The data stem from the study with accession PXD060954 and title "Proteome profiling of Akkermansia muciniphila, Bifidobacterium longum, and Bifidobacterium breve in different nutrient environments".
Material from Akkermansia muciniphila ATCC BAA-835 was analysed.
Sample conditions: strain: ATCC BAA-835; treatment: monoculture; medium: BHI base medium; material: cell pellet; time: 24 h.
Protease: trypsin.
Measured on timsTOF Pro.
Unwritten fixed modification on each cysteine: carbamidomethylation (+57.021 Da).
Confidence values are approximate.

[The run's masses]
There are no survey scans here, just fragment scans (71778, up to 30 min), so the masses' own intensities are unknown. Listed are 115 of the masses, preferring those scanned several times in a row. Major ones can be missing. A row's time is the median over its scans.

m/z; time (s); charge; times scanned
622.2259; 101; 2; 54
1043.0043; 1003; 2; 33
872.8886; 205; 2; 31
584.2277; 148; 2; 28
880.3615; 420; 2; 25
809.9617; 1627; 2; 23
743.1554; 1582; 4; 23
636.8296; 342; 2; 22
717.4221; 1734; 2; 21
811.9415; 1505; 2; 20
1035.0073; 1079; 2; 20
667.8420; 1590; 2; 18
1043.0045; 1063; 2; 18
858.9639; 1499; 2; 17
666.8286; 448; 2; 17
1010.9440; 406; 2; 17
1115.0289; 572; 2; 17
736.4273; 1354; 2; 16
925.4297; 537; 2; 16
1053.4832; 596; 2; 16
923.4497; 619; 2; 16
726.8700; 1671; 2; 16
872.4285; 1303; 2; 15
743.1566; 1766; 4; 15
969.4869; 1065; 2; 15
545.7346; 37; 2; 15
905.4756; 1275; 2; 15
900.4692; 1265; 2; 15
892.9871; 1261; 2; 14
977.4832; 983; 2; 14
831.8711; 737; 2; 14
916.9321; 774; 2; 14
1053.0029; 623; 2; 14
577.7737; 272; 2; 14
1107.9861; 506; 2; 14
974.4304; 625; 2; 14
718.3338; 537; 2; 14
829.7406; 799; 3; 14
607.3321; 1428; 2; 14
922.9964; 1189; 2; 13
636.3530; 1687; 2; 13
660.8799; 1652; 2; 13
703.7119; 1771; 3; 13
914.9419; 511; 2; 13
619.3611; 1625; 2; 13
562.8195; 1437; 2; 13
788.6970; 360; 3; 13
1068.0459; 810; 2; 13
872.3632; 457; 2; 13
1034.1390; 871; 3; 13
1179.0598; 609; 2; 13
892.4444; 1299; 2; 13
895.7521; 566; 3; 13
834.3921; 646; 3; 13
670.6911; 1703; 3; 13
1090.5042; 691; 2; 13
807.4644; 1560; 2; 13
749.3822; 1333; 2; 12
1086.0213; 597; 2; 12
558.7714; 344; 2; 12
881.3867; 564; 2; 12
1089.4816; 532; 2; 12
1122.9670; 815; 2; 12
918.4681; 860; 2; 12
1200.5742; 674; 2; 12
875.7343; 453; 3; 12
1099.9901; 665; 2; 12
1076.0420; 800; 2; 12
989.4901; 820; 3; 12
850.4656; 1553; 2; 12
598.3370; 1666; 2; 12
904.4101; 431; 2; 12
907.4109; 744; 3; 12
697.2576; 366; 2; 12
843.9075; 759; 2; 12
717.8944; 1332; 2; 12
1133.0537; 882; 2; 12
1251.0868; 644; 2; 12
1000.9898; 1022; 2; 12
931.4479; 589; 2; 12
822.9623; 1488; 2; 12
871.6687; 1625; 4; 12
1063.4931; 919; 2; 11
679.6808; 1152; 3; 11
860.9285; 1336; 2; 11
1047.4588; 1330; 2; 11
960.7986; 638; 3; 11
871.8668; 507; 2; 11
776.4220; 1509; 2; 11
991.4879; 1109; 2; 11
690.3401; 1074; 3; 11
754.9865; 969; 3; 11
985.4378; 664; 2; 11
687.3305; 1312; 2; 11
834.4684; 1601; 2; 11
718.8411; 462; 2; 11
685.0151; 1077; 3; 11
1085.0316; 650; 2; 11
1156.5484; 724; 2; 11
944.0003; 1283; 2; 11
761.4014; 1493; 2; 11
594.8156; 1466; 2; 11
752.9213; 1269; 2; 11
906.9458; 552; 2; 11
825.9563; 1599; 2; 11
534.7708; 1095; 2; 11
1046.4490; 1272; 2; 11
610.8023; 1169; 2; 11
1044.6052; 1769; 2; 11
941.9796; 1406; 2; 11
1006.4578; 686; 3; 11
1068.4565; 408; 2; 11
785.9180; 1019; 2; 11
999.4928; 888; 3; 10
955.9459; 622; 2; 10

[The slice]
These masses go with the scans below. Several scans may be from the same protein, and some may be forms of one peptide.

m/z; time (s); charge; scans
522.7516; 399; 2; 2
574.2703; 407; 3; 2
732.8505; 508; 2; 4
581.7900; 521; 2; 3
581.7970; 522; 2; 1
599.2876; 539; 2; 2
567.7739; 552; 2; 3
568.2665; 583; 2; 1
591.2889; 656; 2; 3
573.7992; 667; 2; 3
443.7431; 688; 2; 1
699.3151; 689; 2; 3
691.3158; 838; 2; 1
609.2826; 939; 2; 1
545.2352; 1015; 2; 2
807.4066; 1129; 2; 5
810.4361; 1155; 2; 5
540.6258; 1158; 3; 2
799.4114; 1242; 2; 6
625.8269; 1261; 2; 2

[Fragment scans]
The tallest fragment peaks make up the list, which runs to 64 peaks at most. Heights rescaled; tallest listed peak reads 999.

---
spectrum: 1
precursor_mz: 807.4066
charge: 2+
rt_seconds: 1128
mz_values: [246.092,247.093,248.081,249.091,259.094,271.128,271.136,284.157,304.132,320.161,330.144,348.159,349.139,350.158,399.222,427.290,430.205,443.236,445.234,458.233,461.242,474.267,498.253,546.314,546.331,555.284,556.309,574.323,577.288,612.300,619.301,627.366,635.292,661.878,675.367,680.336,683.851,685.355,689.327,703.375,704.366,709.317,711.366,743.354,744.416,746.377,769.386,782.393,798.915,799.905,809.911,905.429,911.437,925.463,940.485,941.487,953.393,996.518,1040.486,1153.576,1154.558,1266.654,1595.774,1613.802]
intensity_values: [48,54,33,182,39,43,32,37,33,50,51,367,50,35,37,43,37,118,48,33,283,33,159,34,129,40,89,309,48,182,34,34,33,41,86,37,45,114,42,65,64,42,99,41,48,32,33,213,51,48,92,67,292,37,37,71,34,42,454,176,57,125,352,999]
Candidate: M[+15.9949]TVLLEEAVNSYTK
Confidence: 0.99
Interpreted peaks:
| m/z | ion |
|---|---|
| 249.091 | b2+ |
| 259.094 | int EE |
| 320.161 | a3+ |
| 330.144 | b3-H2O+ |
| 348.159 | b3+ |
| 427.290 | int TVLL |
| 443.236 | b4-H2O+ |
| 461.242 | b4+ |
| 498.253 | y4+ |
| 546.331 | a5+ |
| 556.309 | b5-H2O+ |
| 574.323 | b5+ |
| 577.288 | y10++ |
| 612.300 | y5+ |
| 685.355 | b6-H2O+ |
| 703.375 | b6+ |
| 711.366 | y6+ |
| 782.393 | y7+ |
| 911.437 | y8+ |
| 1040.486 | y9+ |
| 1153.576 | y10+ |
| 1266.654 | y11+ |
| 1613.802 | parent+ |

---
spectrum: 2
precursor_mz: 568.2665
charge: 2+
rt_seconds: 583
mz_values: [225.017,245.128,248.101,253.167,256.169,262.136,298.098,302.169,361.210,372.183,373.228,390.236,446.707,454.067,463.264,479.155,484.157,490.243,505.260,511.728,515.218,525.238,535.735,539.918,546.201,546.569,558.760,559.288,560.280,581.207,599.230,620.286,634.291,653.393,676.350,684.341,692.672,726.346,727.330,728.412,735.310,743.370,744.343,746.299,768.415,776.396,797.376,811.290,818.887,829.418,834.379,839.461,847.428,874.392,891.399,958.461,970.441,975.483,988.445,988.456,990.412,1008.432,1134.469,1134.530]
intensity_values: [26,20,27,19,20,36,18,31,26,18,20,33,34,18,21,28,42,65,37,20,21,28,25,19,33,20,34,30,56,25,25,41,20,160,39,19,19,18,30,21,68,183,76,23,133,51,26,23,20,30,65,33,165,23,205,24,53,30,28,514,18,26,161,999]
Candidate: FPGVDN[+0.9840]DKDK
Confidence: 0.99
Interpreted peaks:
| m/z | ion |
|---|---|
| 245.128 | b2+ |
| 262.136 | y2+ |
| 390.236 | y3+ |
| 505.260 | y4+ |
| 599.230 | int PGVDN[+0.9840]D |
| 620.286 | y5+ |
| 735.310 | y6+ |
| 746.299 | b7+ |
| 834.379 | y7+ |
| 874.392 | b8+ |
| 891.399 | y8+ |
| 970.441 | y9-H2O+ |
| 988.456 | y9+ |

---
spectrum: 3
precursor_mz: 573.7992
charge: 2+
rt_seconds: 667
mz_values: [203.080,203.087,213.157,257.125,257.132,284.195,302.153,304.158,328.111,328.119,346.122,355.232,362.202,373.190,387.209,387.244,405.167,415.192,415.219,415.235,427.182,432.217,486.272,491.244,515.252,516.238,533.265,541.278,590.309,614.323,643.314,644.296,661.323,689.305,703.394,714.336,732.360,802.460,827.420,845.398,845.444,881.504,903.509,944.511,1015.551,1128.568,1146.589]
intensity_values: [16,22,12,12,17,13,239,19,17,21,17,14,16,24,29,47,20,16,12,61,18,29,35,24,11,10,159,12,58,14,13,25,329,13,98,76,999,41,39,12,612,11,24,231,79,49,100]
Candidate: MAVIAQTQER
Confidence: 0.99
Interpreted peaks:
| m/z | ion |
|---|---|
| 203.087 | b2+ |
| 213.157 | int VI |
| 284.195 | int AVI |
| 302.153 | b3+ |
| 304.158 | y2+ |
| 355.232 | int AVIA |
| 387.244 | a4+ |
| 415.192 | y3-NH3+ |
| 415.235 | b4+ |
| 432.217 | y3+ |
| 486.272 | b5+ |
| 515.252 | y4-H2O+ |
| 516.238 | y4-NH3+ |
| 533.265 | y4+ |
| 643.314 | y5-H2O+ |
| 644.296 | y5-NH3+ |
| 661.323 | y5+ |
| 732.360 | y6+ |
| 845.444 | y7+ |
| 944.511 | y8+ |
| 1015.551 | y9+ |
| 1146.589 | parent+ |

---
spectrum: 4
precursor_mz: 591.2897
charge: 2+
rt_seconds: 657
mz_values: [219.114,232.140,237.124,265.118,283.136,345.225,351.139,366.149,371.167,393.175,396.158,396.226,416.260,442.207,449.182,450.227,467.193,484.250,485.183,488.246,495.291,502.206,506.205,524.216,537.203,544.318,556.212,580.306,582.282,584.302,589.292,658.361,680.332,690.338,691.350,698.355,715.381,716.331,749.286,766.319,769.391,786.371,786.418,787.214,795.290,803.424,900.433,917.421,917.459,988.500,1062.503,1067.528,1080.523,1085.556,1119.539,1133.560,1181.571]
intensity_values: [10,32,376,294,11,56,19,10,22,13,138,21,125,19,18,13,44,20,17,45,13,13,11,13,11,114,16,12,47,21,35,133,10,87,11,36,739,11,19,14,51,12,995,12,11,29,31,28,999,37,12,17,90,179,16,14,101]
Candidate: TYMAGNQALGR
Confidence: 0.99
Interpreted peaks:
| m/z | ion |
|---|---|
| 232.140 | y2+ |
| 237.124 | a2+ |
| 265.118 | b2+ |
| 345.225 | y3+ |
| 366.149 | int YMA |
| 371.167 | int AGNQ |
| 396.158 | b3+ |
| 416.260 | y4+ |
| 449.182 | b4-H2O+ |
| 467.193 | b4+ |
| 506.205 | b5-H2O+ |
| 524.216 | b5+ |
| 544.318 | y5+ |
| 582.282 | parent-H2O++ |
| 658.361 | y6+ |
| 698.355 | y7-NH3+ |
| 715.381 | y7+ |
| 749.286 | b7-NH3+ |
| 766.319 | b7+ |
| 769.391 | y8-NH3+ |
| 786.418 | y8+ |
| 900.433 | y9-NH3+ |
| 917.459 | y9+ |
| 1080.523 | y10+ |
| 1181.571 | parent+ |

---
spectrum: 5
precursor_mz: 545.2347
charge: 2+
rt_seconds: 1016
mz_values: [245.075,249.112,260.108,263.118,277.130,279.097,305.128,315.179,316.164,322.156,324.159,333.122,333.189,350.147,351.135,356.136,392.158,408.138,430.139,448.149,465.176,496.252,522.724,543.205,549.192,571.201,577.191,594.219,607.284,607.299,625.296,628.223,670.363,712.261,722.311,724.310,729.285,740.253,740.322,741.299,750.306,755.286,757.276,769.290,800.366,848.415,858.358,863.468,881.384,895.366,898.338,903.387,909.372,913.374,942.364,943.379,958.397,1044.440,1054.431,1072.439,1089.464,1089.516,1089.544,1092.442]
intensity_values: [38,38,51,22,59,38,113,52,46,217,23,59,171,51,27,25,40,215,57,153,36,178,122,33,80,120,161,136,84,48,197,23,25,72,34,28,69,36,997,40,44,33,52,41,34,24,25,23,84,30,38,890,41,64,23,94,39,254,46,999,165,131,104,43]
Candidate: WYDEYWK
Confidence: 0.99
Interpreted peaks:
| m/z | ion |
|---|---|
| 245.075 | int DE |
| 279.097 | int YD |
| 315.179 | y2-H2O+ |
| 316.164 | y2-NH3+ |
| 322.156 | a2+ |
| 333.189 | y2+ |
| 350.147 | b2+ |
| 408.138 | int YDE |
| 465.176 | b3+ |
| 496.252 | y3+ |
| 571.201 | int YDEY |
| 594.219 | b4+ |
| 607.284 | y4-H2O+ |
| 625.296 | y4+ |
| 722.311 | y5-H2O+ |
| 729.285 | a5+ |
| 740.322 | y5+ |
| 757.276 | b5+ |
| 903.387 | y6+ |
| 1089.464 | parent+ |

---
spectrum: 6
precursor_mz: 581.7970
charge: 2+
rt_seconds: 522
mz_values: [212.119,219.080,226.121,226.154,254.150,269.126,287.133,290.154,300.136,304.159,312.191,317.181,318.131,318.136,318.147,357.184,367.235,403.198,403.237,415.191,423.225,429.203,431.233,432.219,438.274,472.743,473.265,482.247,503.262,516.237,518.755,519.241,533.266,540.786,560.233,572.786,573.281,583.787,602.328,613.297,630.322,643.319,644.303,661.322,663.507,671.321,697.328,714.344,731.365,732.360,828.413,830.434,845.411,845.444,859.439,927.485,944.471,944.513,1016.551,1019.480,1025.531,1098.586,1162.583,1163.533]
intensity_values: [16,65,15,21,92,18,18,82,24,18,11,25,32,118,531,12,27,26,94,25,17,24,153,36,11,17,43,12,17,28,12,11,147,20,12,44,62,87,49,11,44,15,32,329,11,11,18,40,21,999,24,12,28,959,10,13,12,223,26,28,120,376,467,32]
Against scan 3, the neutral mass is about 16.00 Da heavier. Shared peaks include scan 3's y2+, y3+, y4+, y5+, y6+, y7+ and y8+. Shifted by that mass: that scan's b2+ to 219.080, b3+ to 318.147, b4+ to 431.233.
Candidate: M[+15.9949]AVIAQTQER
Confidence: 0.99
Interpreted peaks:
| m/z | ion |
|---|---|
| 219.080 | b2+ |
| 254.150 | b3-CH4SO+ |
| 287.133 | y2-NH3+ |
| 290.154 | a3+ |
| 300.136 | b3-H2O+ |
| 304.159 | y2+ |
| 318.147 | b3+ |
| 367.235 | b4-CH4SO+ |
| 403.237 | a4+ |
| 415.191 | y3-NH3+ |
| 423.225 | y7++ |
| 431.233 | b4+ |
| 432.219 | y3+ |
| 516.237 | y4-NH3+ |
| 533.266 | y4+ |
| 572.786 | parent-H2O++ |
| 573.281 | parent-NH3++ |
| 613.297 | b6-NH3+ |
| 630.322 | b6+ |
| 643.319 | y5-H2O+ |
| 644.303 | y5-NH3+ |
| 661.322 | y5+ |
| 714.344 | b7-NH3+ |
| 731.365 | b7+ |
| 732.360 | y6+ |
| 828.413 | y7-NH3+ |
| 845.444 | y7+ |
| 859.439 | b8+ |
| 927.485 | y8-NH3+ |
| 944.513 | y8+ |
| 1162.583 | parent+ |
Probable second peptide in the scan: AASSNEPGVMAK, 2+, precursor 581.28. Ions: b6+ 560.233, y6+ 602.328, y8+ 845.411, y10+ 1019.480

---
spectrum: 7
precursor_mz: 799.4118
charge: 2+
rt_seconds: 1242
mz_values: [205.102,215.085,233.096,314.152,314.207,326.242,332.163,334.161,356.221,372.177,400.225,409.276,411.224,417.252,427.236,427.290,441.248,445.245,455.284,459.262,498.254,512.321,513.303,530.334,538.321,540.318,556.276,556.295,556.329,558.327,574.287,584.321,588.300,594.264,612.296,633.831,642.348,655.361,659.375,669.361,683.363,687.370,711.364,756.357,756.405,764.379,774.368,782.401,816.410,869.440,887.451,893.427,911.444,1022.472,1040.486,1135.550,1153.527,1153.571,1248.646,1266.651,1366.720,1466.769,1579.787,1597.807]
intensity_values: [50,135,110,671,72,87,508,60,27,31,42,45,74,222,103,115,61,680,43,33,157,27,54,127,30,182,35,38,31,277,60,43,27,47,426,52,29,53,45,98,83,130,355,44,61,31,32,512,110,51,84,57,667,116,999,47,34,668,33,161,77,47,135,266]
Relative to scan 1, the neutral mass is about 15.99 Da lighter. Shared peaks include that scan's y4+, y5+, y6+, y7+, y8+, y9+, y10+ and y11+. Moved by the same mass: scan 1's b2+ to 233.096, b3+ to 332.163, b4+ to 445.245, b5+ to 558.327, b6+ to 687.370.
Candidate: MTVLLEEAVNSYTK
Confidence: 0.99
Interpreted peaks:
| m/z | ion |
|---|---|
| 205.102 | a2+ |
| 215.085 | b2-H2O+ |
| 233.096 | b2+ |
| 314.152 | b3-H2O+ |
| 314.207 | int TVL |
| 326.242 | int VLL |
| 332.163 | b3+ |
| 372.177 | int LEE |
| 411.224 | y3+ |
| 417.252 | a4+ |
| 427.236 | b4-H2O+ |
| 427.290 | int TVLL |
| 445.245 | b4+ |
| 455.284 | int VLLE |
| 498.254 | y4+ |
| 530.334 | a5+ |
| 540.318 | b5-H2O+ |
| 558.327 | b5+ |
| 612.296 | y5+ |
| 633.831 | y11++ |
| 659.375 | a6+ |
| 669.361 | b6-H2O+ |
| 683.363 | y12++ |
| 687.370 | b6+ |
| 711.364 | y6+ |
| 782.401 | y7+ |
| 816.410 | b7+ |
| 869.440 | b8-H2O+ |
| 887.451 | b8+ |
| 893.427 | y8-H2O+ |
| 911.444 | y8+ |
| 1022.472 | y9-H2O+ |
| 1040.486 | y9+ |
| 1135.550 | y10-H2O+ |
| 1153.571 | y10+ |
| 1248.646 | y11-H2O+ |
| 1266.651 | y11+ |
| 1466.769 | y13+ |
| 1597.807 | parent+ |

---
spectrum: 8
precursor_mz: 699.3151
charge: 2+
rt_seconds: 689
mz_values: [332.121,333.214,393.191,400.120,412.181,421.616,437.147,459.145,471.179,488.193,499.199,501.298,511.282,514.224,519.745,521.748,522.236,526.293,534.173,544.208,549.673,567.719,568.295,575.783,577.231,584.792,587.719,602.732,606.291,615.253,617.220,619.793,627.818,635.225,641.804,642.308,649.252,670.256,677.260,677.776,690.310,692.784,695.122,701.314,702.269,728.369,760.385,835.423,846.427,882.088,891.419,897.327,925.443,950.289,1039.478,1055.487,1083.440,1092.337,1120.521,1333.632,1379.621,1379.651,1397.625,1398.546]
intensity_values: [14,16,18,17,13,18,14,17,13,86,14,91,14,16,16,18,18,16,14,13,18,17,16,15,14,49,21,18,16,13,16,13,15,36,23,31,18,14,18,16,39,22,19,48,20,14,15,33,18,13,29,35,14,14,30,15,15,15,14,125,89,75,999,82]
Candidate: DDKEM[+15.9949]FDPASVK
Confidence: 0.99
Interpreted peaks:
| m/z | ion |
|---|---|
| 333.214 | y3+ |
| 471.179 | b4-NH3+ |
| 488.193 | b4+ |
| 501.298 | y5+ |
| 567.719 | b10-H2O++ |
| 575.783 | y10-NH3++ |
| 617.220 | b5-H2O+ |
| 635.225 | b5+ |
| 641.804 | y11++ |
| 642.308 | y11++ M+1 |
| 690.310 | parent-H2O++ |
| 897.327 | b7+ |
| 1039.478 | y9+ |
| 1397.625 | parent+ |

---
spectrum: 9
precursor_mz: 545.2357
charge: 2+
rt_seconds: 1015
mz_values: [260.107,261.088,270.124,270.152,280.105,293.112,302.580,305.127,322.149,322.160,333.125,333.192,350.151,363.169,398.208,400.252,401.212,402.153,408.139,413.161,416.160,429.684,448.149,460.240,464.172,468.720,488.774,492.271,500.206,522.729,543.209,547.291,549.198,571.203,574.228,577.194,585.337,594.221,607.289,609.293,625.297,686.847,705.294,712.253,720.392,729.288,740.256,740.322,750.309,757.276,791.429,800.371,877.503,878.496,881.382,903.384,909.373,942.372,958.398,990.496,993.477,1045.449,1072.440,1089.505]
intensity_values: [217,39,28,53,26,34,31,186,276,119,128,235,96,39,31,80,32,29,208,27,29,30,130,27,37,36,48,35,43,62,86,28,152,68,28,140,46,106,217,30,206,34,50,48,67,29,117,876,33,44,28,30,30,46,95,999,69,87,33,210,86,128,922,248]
Same precursor as scan 5 and at about the same time. Recurring here: that scan's b2+, b4+, b5+, y2+, y4+, y5+ and y6+.
Candidate: WYDEYWK
Confidence: 0.95
Interpreted peaks:
| m/z | ion |
|---|---|
| 322.160 | a2+ |
| 333.192 | y2+ |
| 350.151 | b2+ |
| 408.139 | int YDE |
| 571.203 | int YDEY |
| 594.221 | b4+ |
| 607.289 | y4-H2O+ |
| 625.297 | y4+ |
| 729.288 | a5+ |
| 740.322 | y5+ |
| 757.276 | b5+ |
| 903.384 | y6+ |

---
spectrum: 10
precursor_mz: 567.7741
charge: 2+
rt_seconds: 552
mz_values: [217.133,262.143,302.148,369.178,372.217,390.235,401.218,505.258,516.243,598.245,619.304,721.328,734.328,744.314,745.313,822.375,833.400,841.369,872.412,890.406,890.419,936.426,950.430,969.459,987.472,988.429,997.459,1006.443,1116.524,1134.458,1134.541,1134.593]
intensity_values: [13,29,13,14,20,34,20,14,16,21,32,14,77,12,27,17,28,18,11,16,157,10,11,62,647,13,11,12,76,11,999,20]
Against scan 2, this peptide measures about 0.98 Da lighter. Shared peaks include that scan's y2+, y3+ and y4+. Moved by the same mass: scan 2's b7+ to 745.313, y5+ to 619.304, y6+ to 734.328, y7+ to 833.400, y8+ to 890.419.
Candidate: FPGVDNDKDK
Confidence: 0.99
Interpreted peaks:
| m/z | ion |
|---|---|
| 217.133 | a2+ |
| 262.143 | y2+ |
| 302.148 | b3+ |
| 369.178 | int PGVD |
| 372.217 | y3-H2O+ |
| 390.235 | y3+ |
| 401.218 | b4+ |
| 505.258 | y4+ |
| 516.243 | b5+ |
| 598.245 | int PGVDND |
| 619.304 | y5+ |
| 734.328 | y6+ |
| 745.313 | b7+ |
| 833.400 | y7+ |
| 872.412 | y8-H2O+ |
| 890.419 | y8+ |
| 969.459 | y9-H2O+ |
| 987.472 | y9+ |
| 988.429 | b9+ |
| 1134.541 | parent+ |

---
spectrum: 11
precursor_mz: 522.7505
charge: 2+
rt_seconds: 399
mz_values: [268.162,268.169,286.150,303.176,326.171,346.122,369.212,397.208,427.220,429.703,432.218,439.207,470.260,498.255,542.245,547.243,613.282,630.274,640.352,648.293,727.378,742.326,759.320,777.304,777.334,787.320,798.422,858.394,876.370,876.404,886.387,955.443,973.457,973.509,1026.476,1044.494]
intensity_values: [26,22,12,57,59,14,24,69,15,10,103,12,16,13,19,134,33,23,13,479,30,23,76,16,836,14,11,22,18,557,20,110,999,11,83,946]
Candidate: APVETDEQR
Confidence: 0.99
Interpreted peaks:
| m/z | ion |
|---|---|
| 268.169 | b3+ |
| 286.150 | y2-NH3+ |
| 303.176 | y2+ |
| 326.171 | int PVE |
| 346.122 | int ETD |
| 369.212 | a4+ |
| 397.208 | b4+ |
| 427.220 | int PVET |
| 429.703 | y7-H2O++ |
| 432.218 | y3+ |
| 470.260 | a5+ |
| 498.255 | b5+ |
| 542.245 | int PVETD |
| 547.243 | y4+ |
| 613.282 | b6+ |
| 648.293 | y5+ |
| 742.326 | b7+ |
| 759.320 | y6-H2O+ |
| 777.334 | y6+ |
| 858.394 | y7-H2O+ |
| 876.404 | y7+ |
| 955.443 | y8-H2O+ |
| 973.457 | y8+ |
| 1044.494 | parent+ |

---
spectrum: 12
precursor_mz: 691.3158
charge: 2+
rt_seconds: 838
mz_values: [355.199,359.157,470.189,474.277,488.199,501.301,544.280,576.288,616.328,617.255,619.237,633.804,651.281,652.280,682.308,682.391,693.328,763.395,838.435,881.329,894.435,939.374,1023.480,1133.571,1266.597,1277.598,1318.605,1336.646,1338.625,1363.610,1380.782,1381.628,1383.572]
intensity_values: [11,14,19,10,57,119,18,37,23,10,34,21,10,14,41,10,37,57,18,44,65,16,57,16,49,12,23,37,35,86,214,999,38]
Relative to scan 8, this peptide measures about 16.00 Da lighter. Recurring here: scan 8's b4+ and y5+. Shifted by that mass, divided by the ion's charge: that scan's b5+ to 619.237, b7+ to 881.329, y9+ to 1023.480, y11++ to 633.804.
Candidate: DDKEMFDPASVK
Confidence: 0.99
Interpreted peaks:
| m/z | ion |
|---|---|
| 355.199 | int PASV |
| 359.157 | b3+ |
| 470.189 | b4-H2O+ |
| 488.199 | b4+ |
| 501.301 | y5+ |
| 576.288 | y10++ |
| 616.328 | y6+ |
| 619.237 | b5+ |
| 633.804 | y11++ |
| 682.308 | parent-H2O++ |
| 763.395 | y7+ |
| 881.329 | b7+ |
| 894.435 | y8+ |
| 1023.480 | y9+ |
| 1133.571 | y10-H2O+ |
| 1266.597 | y11+ |
| 1381.628 | parent+ |

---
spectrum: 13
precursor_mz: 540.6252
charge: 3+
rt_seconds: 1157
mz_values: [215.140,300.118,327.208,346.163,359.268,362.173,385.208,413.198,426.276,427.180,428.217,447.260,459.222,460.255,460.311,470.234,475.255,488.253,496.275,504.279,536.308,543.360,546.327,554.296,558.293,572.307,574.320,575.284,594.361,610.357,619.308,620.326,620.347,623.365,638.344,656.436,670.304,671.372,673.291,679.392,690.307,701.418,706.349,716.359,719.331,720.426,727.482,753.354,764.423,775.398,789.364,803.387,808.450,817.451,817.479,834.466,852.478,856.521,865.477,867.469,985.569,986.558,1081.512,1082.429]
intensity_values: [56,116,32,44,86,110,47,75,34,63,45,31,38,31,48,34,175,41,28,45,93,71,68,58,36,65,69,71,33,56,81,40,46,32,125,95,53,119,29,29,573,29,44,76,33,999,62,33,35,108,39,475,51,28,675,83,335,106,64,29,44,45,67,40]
Candidate: DFKPSDLPPYTLVK
Confidence: 0.99
Interpreted peaks:
| m/z | ion |
|---|---|
| 215.140 | int TL |
| 300.118 | int PSD |
| 359.268 | y3+ |
| 459.222 | int PPYT |
| 460.255 | a4+ |
| 460.311 | y4+ |
| 470.234 | b4-H2O+ |
| 475.255 | int PYTL |
| 488.253 | b4+ |
| 558.293 | y10-NH3++ |
| 572.307 | int PPYTL |
| 574.320 | int PYTLV |
| 575.284 | b5+ |
| 623.365 | y5+ |
| 671.372 | int PPYTLV |
| 673.291 | b6-NH3+ |
| 679.392 | y12++ |
| 690.307 | b6+ |
| 720.426 | y6+ |
| 775.398 | a7+ |
| 803.387 | b7+ |
| 817.479 | y7+ |

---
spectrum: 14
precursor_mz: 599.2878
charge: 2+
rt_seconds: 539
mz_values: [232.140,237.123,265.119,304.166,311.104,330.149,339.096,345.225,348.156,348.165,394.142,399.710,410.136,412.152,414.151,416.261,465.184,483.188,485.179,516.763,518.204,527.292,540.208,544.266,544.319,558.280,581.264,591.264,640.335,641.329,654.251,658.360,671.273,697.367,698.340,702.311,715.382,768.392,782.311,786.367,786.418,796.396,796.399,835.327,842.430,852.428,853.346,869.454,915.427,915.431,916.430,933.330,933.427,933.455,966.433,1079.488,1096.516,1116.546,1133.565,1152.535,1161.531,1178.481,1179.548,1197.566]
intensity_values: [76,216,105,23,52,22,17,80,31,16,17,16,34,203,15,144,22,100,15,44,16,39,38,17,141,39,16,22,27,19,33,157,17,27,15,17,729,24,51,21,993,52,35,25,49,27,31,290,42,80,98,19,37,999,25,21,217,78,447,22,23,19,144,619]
Compared with scan 4, this peptide measures about 16.00 Da heavier. Recurring here: scan 4's b2+, y2+, y3+, y4+, y5+, y6+, y7+ and y8+. Moved by the same mass: that scan's b3+ to 412.152, b4+ to 483.188, b5+ to 540.208, b7+ to 782.311, y9+ to 933.455.
Candidate: TYM[+15.9949]AGNQALGR
Confidence: 0.99
Interpreted peaks:
| m/z | ion |
|---|---|
| 232.140 | y2+ |
| 237.123 | a2+ |
| 265.119 | b2+ |
| 311.104 | int YM[+15.9949] |
| 345.225 | y3+ |
| 348.156 | b3-CH4SO+ |
| 394.142 | b3-H2O+ |
| 412.152 | b3+ |
| 416.261 | y4+ |
| 483.188 | b4+ |
| 527.292 | y5-NH3+ |
| 540.208 | b5+ |
| 544.319 | y5+ |
| 641.329 | y6-NH3+ |
| 654.251 | b6+ |
| 658.360 | y6+ |
| 715.382 | y7+ |
| 782.311 | b7+ |
| 786.418 | y8+ |
| 853.346 | b8+ |
| 869.454 | y9-CH4SO+ |
| 916.430 | y9-NH3+ |
| 933.455 | y9+ |
| 966.433 | b9+ |
| 1079.488 | y10-NH3+ |
| 1096.516 | y10+ |
| 1197.566 | parent+ |

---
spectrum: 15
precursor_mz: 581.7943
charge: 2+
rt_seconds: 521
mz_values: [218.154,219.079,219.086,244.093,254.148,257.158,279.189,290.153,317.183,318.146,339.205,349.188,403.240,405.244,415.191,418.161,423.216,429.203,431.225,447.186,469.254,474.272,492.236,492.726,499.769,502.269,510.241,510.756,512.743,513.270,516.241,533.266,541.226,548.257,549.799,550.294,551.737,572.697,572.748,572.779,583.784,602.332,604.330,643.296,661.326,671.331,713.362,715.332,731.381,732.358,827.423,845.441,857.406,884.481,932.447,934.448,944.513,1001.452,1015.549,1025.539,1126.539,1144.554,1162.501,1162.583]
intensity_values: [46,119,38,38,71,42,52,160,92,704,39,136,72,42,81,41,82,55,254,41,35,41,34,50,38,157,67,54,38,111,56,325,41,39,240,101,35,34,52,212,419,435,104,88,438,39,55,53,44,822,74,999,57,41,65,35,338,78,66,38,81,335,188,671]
Same precursor as scan 6 and at about the same time. Recurring here: scan 6's b3+, b4+, b7+, y4+, y5+, y6+, y7+ and y8+.
Candidate: M[+15.9949]AVIAQTQER
Confidence: 0.99
Interpreted peaks:
| m/z | ion |
|---|---|
| 219.079 | b2+ |
| 254.148 | b3-CH4SO+ |
| 290.153 | a3+ |
| 318.146 | b3+ |
| 415.191 | y3-NH3+ |
| 431.225 | b4+ |
| 474.272 | a5+ |
| 499.769 | y9-NH3++ |
| 502.269 | b5+ |
| 516.241 | y4-NH3+ |
| 533.266 | y4+ |
| 549.799 | parent-CH4SO++ |
| 661.326 | y5+ |
| 713.362 | b7-H2O+ |
| 715.332 | y6-NH3+ |
| 731.381 | b7+ |
| 732.358 | y6+ |
| 827.423 | y7-H2O+ |
| 845.441 | y7+ |
| 944.513 | y8+ |
| 1015.549 | y9+ |
| 1162.583 | parent+ |

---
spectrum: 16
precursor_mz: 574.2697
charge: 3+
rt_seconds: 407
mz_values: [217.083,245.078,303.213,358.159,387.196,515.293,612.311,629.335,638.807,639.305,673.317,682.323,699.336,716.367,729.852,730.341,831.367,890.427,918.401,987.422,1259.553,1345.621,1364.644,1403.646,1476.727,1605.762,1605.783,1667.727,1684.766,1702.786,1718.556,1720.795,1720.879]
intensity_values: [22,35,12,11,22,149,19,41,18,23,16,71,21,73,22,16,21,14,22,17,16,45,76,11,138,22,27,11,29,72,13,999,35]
Candidate: DELSKEESSSNPDRK
Confidence: 0.99
Interpreted peaks:
| m/z | ion |
|---|---|
| 217.083 | a2+ |
| 245.078 | b2+ |
| 303.213 | y2+ |
| 358.159 | b3+ |
| 515.293 | y4+ |
| 612.311 | y5-NH3+ |
| 629.335 | y5+ |
| 638.807 | y11++ |
| 639.305 | y11++ M+1 |
| 673.317 | y12-H2O++ |
| 682.323 | y12++ |
| 699.336 | y6-NH3+ |
| 716.367 | y6+ |
| 729.852 | y13-H2O++ |
| 831.367 | b7+ |
| 890.427 | y8+ |
| 918.401 | b8+ |
| 987.422 | b9-H2O+ |
| 1345.621 | y12-H2O+ |
| 1476.727 | y13+ |
| 1605.762 | y14+ |
| 1720.795 | parent+ |

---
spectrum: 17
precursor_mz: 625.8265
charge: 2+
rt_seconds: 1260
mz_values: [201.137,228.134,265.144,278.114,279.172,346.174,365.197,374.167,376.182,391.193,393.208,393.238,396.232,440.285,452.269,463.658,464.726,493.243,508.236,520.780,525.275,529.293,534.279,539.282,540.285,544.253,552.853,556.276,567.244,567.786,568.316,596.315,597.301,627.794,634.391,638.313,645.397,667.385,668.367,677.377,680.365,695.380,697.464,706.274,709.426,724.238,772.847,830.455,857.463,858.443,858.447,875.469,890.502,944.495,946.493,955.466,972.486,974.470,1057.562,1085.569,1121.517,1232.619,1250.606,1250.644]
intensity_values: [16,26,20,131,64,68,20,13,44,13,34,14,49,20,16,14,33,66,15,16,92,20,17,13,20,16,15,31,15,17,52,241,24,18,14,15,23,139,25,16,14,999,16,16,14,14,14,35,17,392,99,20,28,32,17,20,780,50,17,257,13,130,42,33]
Candidate: RPAAEAVYNLF
Confidence: 0.99
Interpreted peaks:
| m/z | ion |
|---|---|
| 228.134 | int NL |
| 278.114 | int YN |
| 279.172 | y2+ |
| 376.182 | y3-NH3+ |
| 393.208 | y3+ |
| 396.232 | b4+ |
| 525.275 | b5+ |
| 534.279 | b10-H2O++ |
| 539.282 | int PAAEAV |
| 556.276 | y4+ |
| 568.316 | a6+ |
| 596.315 | b6+ |
| 638.313 | y5-NH3+ |
| 667.385 | a7+ |
| 677.377 | b7-H2O+ |
| 695.380 | b7+ |
| 858.447 | b8+ |
| 944.495 | a9+ |
| 955.466 | b9-NH3+ |
| 972.486 | b9+ |
| 1085.569 | b10+ |
| 1250.644 | parent+ |

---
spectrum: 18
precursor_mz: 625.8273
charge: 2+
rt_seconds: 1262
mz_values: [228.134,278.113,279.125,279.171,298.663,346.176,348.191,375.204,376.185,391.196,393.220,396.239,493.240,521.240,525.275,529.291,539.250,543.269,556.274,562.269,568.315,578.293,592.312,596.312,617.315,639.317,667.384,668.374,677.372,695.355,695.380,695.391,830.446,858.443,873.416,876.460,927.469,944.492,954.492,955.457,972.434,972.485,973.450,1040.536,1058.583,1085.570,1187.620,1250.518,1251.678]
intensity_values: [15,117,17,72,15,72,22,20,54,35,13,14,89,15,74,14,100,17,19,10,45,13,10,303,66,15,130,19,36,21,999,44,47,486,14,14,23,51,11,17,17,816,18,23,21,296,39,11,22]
The same precursor as scan 17 and at about the same time. Recurring here: that scan's b5+, b6+, b7+, b8+, b9+, b10+, y2+ and y4+.
Candidate: RPAAEAVYNLF
Confidence: 0.99
Interpreted peaks:
| m/z | ion |
|---|---|
| 228.134 | int NL |
| 278.113 | int YN |
| 279.171 | y2+ |
| 298.663 | b6++ |
| 348.191 | b7++ |
| 375.204 | y3-H2O+ |
| 376.185 | y3-NH3+ |
| 391.196 | int YNL |
| 525.275 | b5+ |
| 539.250 | y4-NH3+ |
| 556.274 | y4+ |
| 568.315 | a6+ |
| 596.312 | b6+ |
| 617.315 | parent-NH3++ |
| 667.384 | a7+ |
| 677.372 | b7-H2O+ |
| 695.380 | b7+ |
| 830.446 | a8+ |
| 858.443 | b8+ |
| 944.492 | a9+ |
| 955.457 | b9-NH3+ |
| 972.485 | b9+ |
| 1085.570 | b10+ |

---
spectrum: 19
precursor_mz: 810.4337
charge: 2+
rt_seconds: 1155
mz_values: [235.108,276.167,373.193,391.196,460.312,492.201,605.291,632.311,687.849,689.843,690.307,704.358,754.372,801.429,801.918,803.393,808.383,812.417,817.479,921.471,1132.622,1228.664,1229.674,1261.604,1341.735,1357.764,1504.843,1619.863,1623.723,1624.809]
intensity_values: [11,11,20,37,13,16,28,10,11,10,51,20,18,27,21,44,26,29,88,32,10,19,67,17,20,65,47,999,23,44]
The same neutral mass as scan 13, at another charge and at about the same time. Recurring here: that scan's b6+, b7+, y4+ and y7+.
Candidate: DFKPSDLPPYTLVK
Confidence: 0.99
Interpreted peaks:
| m/z | ion |
|---|---|
| 235.108 | a2+ |
| 391.196 | b3+ |
| 460.312 | y4+ |
| 687.849 | b12++ |
| 690.307 | b6+ |
| 801.429 | parent-H2O++ |
| 801.918 | parent-NH3++ |
| 803.393 | b7+ |
| 817.479 | y7+ |
| 1132.622 | y10+ |
| 1229.674 | y11+ |
| 1261.604 | b11+ |
| 1357.764 | y12+ |
| 1504.843 | y13+ |
| 1619.863 | parent+ |

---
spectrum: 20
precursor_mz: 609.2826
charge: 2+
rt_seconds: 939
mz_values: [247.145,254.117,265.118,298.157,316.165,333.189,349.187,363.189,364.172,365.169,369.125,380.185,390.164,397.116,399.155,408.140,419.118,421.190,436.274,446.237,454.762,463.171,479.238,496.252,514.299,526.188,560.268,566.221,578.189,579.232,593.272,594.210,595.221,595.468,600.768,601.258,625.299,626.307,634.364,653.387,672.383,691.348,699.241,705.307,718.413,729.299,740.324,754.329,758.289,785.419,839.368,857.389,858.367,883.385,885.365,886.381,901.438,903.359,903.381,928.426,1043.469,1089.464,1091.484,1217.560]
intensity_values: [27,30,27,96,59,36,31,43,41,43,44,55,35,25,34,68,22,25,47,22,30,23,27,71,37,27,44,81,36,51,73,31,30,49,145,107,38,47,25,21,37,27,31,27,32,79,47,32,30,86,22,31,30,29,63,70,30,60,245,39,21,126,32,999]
Compared with scan 9, the neutral mass is about 128.09 Da heavier. The peaks in common include scan 9's y2+, y4+, y5+ and y6+. Moved by the same mass: scan 9's b5+ to 885.365 (b6+ here).
Candidate: KWYDEYWK
Confidence: 0.99
Interpreted peaks:
| m/z | ion |
|---|---|
| 298.157 | b2-NH3+ |
| 316.165 | y2-NH3+ |
| 333.189 | y2+ |
| 408.140 | int YDE |
| 479.238 | y3-NH3+ |
| 496.252 | y3+ |
| 593.272 | b4+ |
| 600.768 | parent-NH3++ |
| 625.299 | y4+ |
| 740.324 | y5+ |
| 885.365 | b6+ |
| 903.381 | y6+ |
| 1089.464 | y7+ |
| 1217.560 | parent+ |

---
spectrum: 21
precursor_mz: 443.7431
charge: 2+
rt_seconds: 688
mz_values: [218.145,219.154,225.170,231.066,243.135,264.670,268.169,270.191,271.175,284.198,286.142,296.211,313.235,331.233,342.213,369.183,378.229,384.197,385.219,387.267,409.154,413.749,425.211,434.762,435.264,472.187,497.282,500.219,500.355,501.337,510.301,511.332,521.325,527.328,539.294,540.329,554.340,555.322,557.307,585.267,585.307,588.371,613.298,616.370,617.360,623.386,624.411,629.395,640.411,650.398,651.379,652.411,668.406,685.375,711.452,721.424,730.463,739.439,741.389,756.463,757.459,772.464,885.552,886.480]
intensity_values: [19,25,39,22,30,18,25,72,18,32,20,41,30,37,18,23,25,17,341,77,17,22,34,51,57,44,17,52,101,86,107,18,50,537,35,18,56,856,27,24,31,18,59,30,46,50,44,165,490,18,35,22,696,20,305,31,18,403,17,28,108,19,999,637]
Candidate: no confident match

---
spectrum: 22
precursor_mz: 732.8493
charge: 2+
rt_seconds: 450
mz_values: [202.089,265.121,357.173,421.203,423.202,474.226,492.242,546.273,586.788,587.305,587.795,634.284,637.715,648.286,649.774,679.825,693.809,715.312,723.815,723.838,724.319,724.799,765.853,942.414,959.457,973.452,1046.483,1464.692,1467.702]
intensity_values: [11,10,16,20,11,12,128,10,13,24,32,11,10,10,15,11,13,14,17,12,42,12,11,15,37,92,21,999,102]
Candidate: YEKAPVETDEQR
Confidence: 0.90
Interpreted peaks:
| m/z | ion |
|---|---|
| 265.121 | a2+ |
| 421.203 | b3+ |
| 474.226 | b4-H2O+ |
| 492.242 | b4+ |
| 586.788 | y10++ |
| 648.286 | y5+ |
| 723.838 | parent-H2O++ |
| 724.319 | parent-NH3++ |
| 973.452 | y8+ |

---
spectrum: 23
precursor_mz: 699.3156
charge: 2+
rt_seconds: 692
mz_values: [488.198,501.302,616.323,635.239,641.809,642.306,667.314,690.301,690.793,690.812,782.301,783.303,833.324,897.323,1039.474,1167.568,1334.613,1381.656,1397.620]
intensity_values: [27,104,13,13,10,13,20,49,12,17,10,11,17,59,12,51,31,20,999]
The same precursor as scan 8 and at about the same time. Recurring here: that scan's b4+, b5+, b7+, y5+ and y9+.
Candidate: DDKEM[+15.9949]FDPASVK
Confidence: 0.99
Interpreted peaks:
| m/z | ion |
|---|---|
| 488.198 | b4+ |
| 501.302 | y5+ |
| 616.323 | y6+ |
| 635.239 | b5+ |
| 667.314 | parent-CH4SO++ |
| 782.301 | b6+ |
| 833.324 | b7-CH4SO+ |
| 897.323 | b7+ |
| 1039.474 | y9+ |
| 1167.568 | y10+ |
| 1397.620 | parent+ |

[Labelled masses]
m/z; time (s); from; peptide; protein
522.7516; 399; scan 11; APVETDEQR; Tetratricopeptide TPR_2 repeat protein (B2UP12)
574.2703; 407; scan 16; DELSKEESSSNPDRK; Tetratricopeptide TPR_2 repeat protein (B2UP12)
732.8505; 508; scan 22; YEKAPVETDEQR; Tetratricopeptide TPR_2 repeat protein (B2UP12)
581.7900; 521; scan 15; M[+15.9949]AVIAQTQER; Tetratricopeptide TPR_2 repeat protein (B2UP12)
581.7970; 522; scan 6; M[+15.9949]AVIAQTQER; Tetratricopeptide TPR_2 repeat protein (B2UP12)
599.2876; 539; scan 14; TYM[+15.9949]AGNQALGR; Tetratricopeptide TPR_2 repeat protein (B2UP12)
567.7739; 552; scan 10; FPGVDNDKDK; Tetratricopeptide TPR_2 repeat protein (B2UP12)
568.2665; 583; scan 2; FPGVDN[+0.9840]DKDK; Tetratricopeptide TPR_2 repeat protein (B2UP12)
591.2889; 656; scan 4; TYMAGNQALGR; Tetratricopeptide TPR_2 repeat protein (B2UP12)
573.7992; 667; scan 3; MAVIAQTQER; Tetratricopeptide TPR_2 repeat protein (B2UP12)
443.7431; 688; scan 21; no label; -
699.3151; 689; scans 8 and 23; DDKEM[+15.9949]FDPASVK; Tetratricopeptide TPR_2 repeat protein (B2UP12)
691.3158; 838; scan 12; DDKEMFDPASVK; Tetratricopeptide TPR_2 repeat protein (B2UP12)
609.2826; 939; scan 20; KWYDEYWK; Tetratricopeptide TPR_2 repeat protein (B2UP12)
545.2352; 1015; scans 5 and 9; WYDEYWK; Tetratricopeptide TPR_2 repeat protein (B2UP12)
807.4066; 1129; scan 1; M[+15.9949]TVLLEEAVNSYTK; Tetratricopeptide TPR_2 repeat protein (B2UP12)
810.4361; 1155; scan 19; DFKPSDLPPYTLVK; Tetratricopeptide TPR_2 repeat protein (B2UP12)
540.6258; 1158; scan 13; DFKPSDLPPYTLVK; Tetratricopeptide TPR_2 repeat protein (B2UP12)
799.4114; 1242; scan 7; MTVLLEEAVNSYTK; Tetratricopeptide TPR_2 repeat protein (B2UP12)
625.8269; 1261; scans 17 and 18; RPAAEAVYNLF; Tetratricopeptide TPR_2 repeat protein (B2UP12)

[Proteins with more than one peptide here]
- Scans 1, 2, 3, 4, 5, 6, 7, 8, 9, 10, 11, 12, 13, 14, 15, 16, 17, 18, 19, 20, 22 and 23: 12 peptides of Tetratricopeptide TPR_2 repeat protein (Amuc_0544, B2UP12). These scans cover residues 613-623, 652-659, 682-693, 709-733, 747-756, 764-785, 805-818 and 890-904 of its 1077 residues.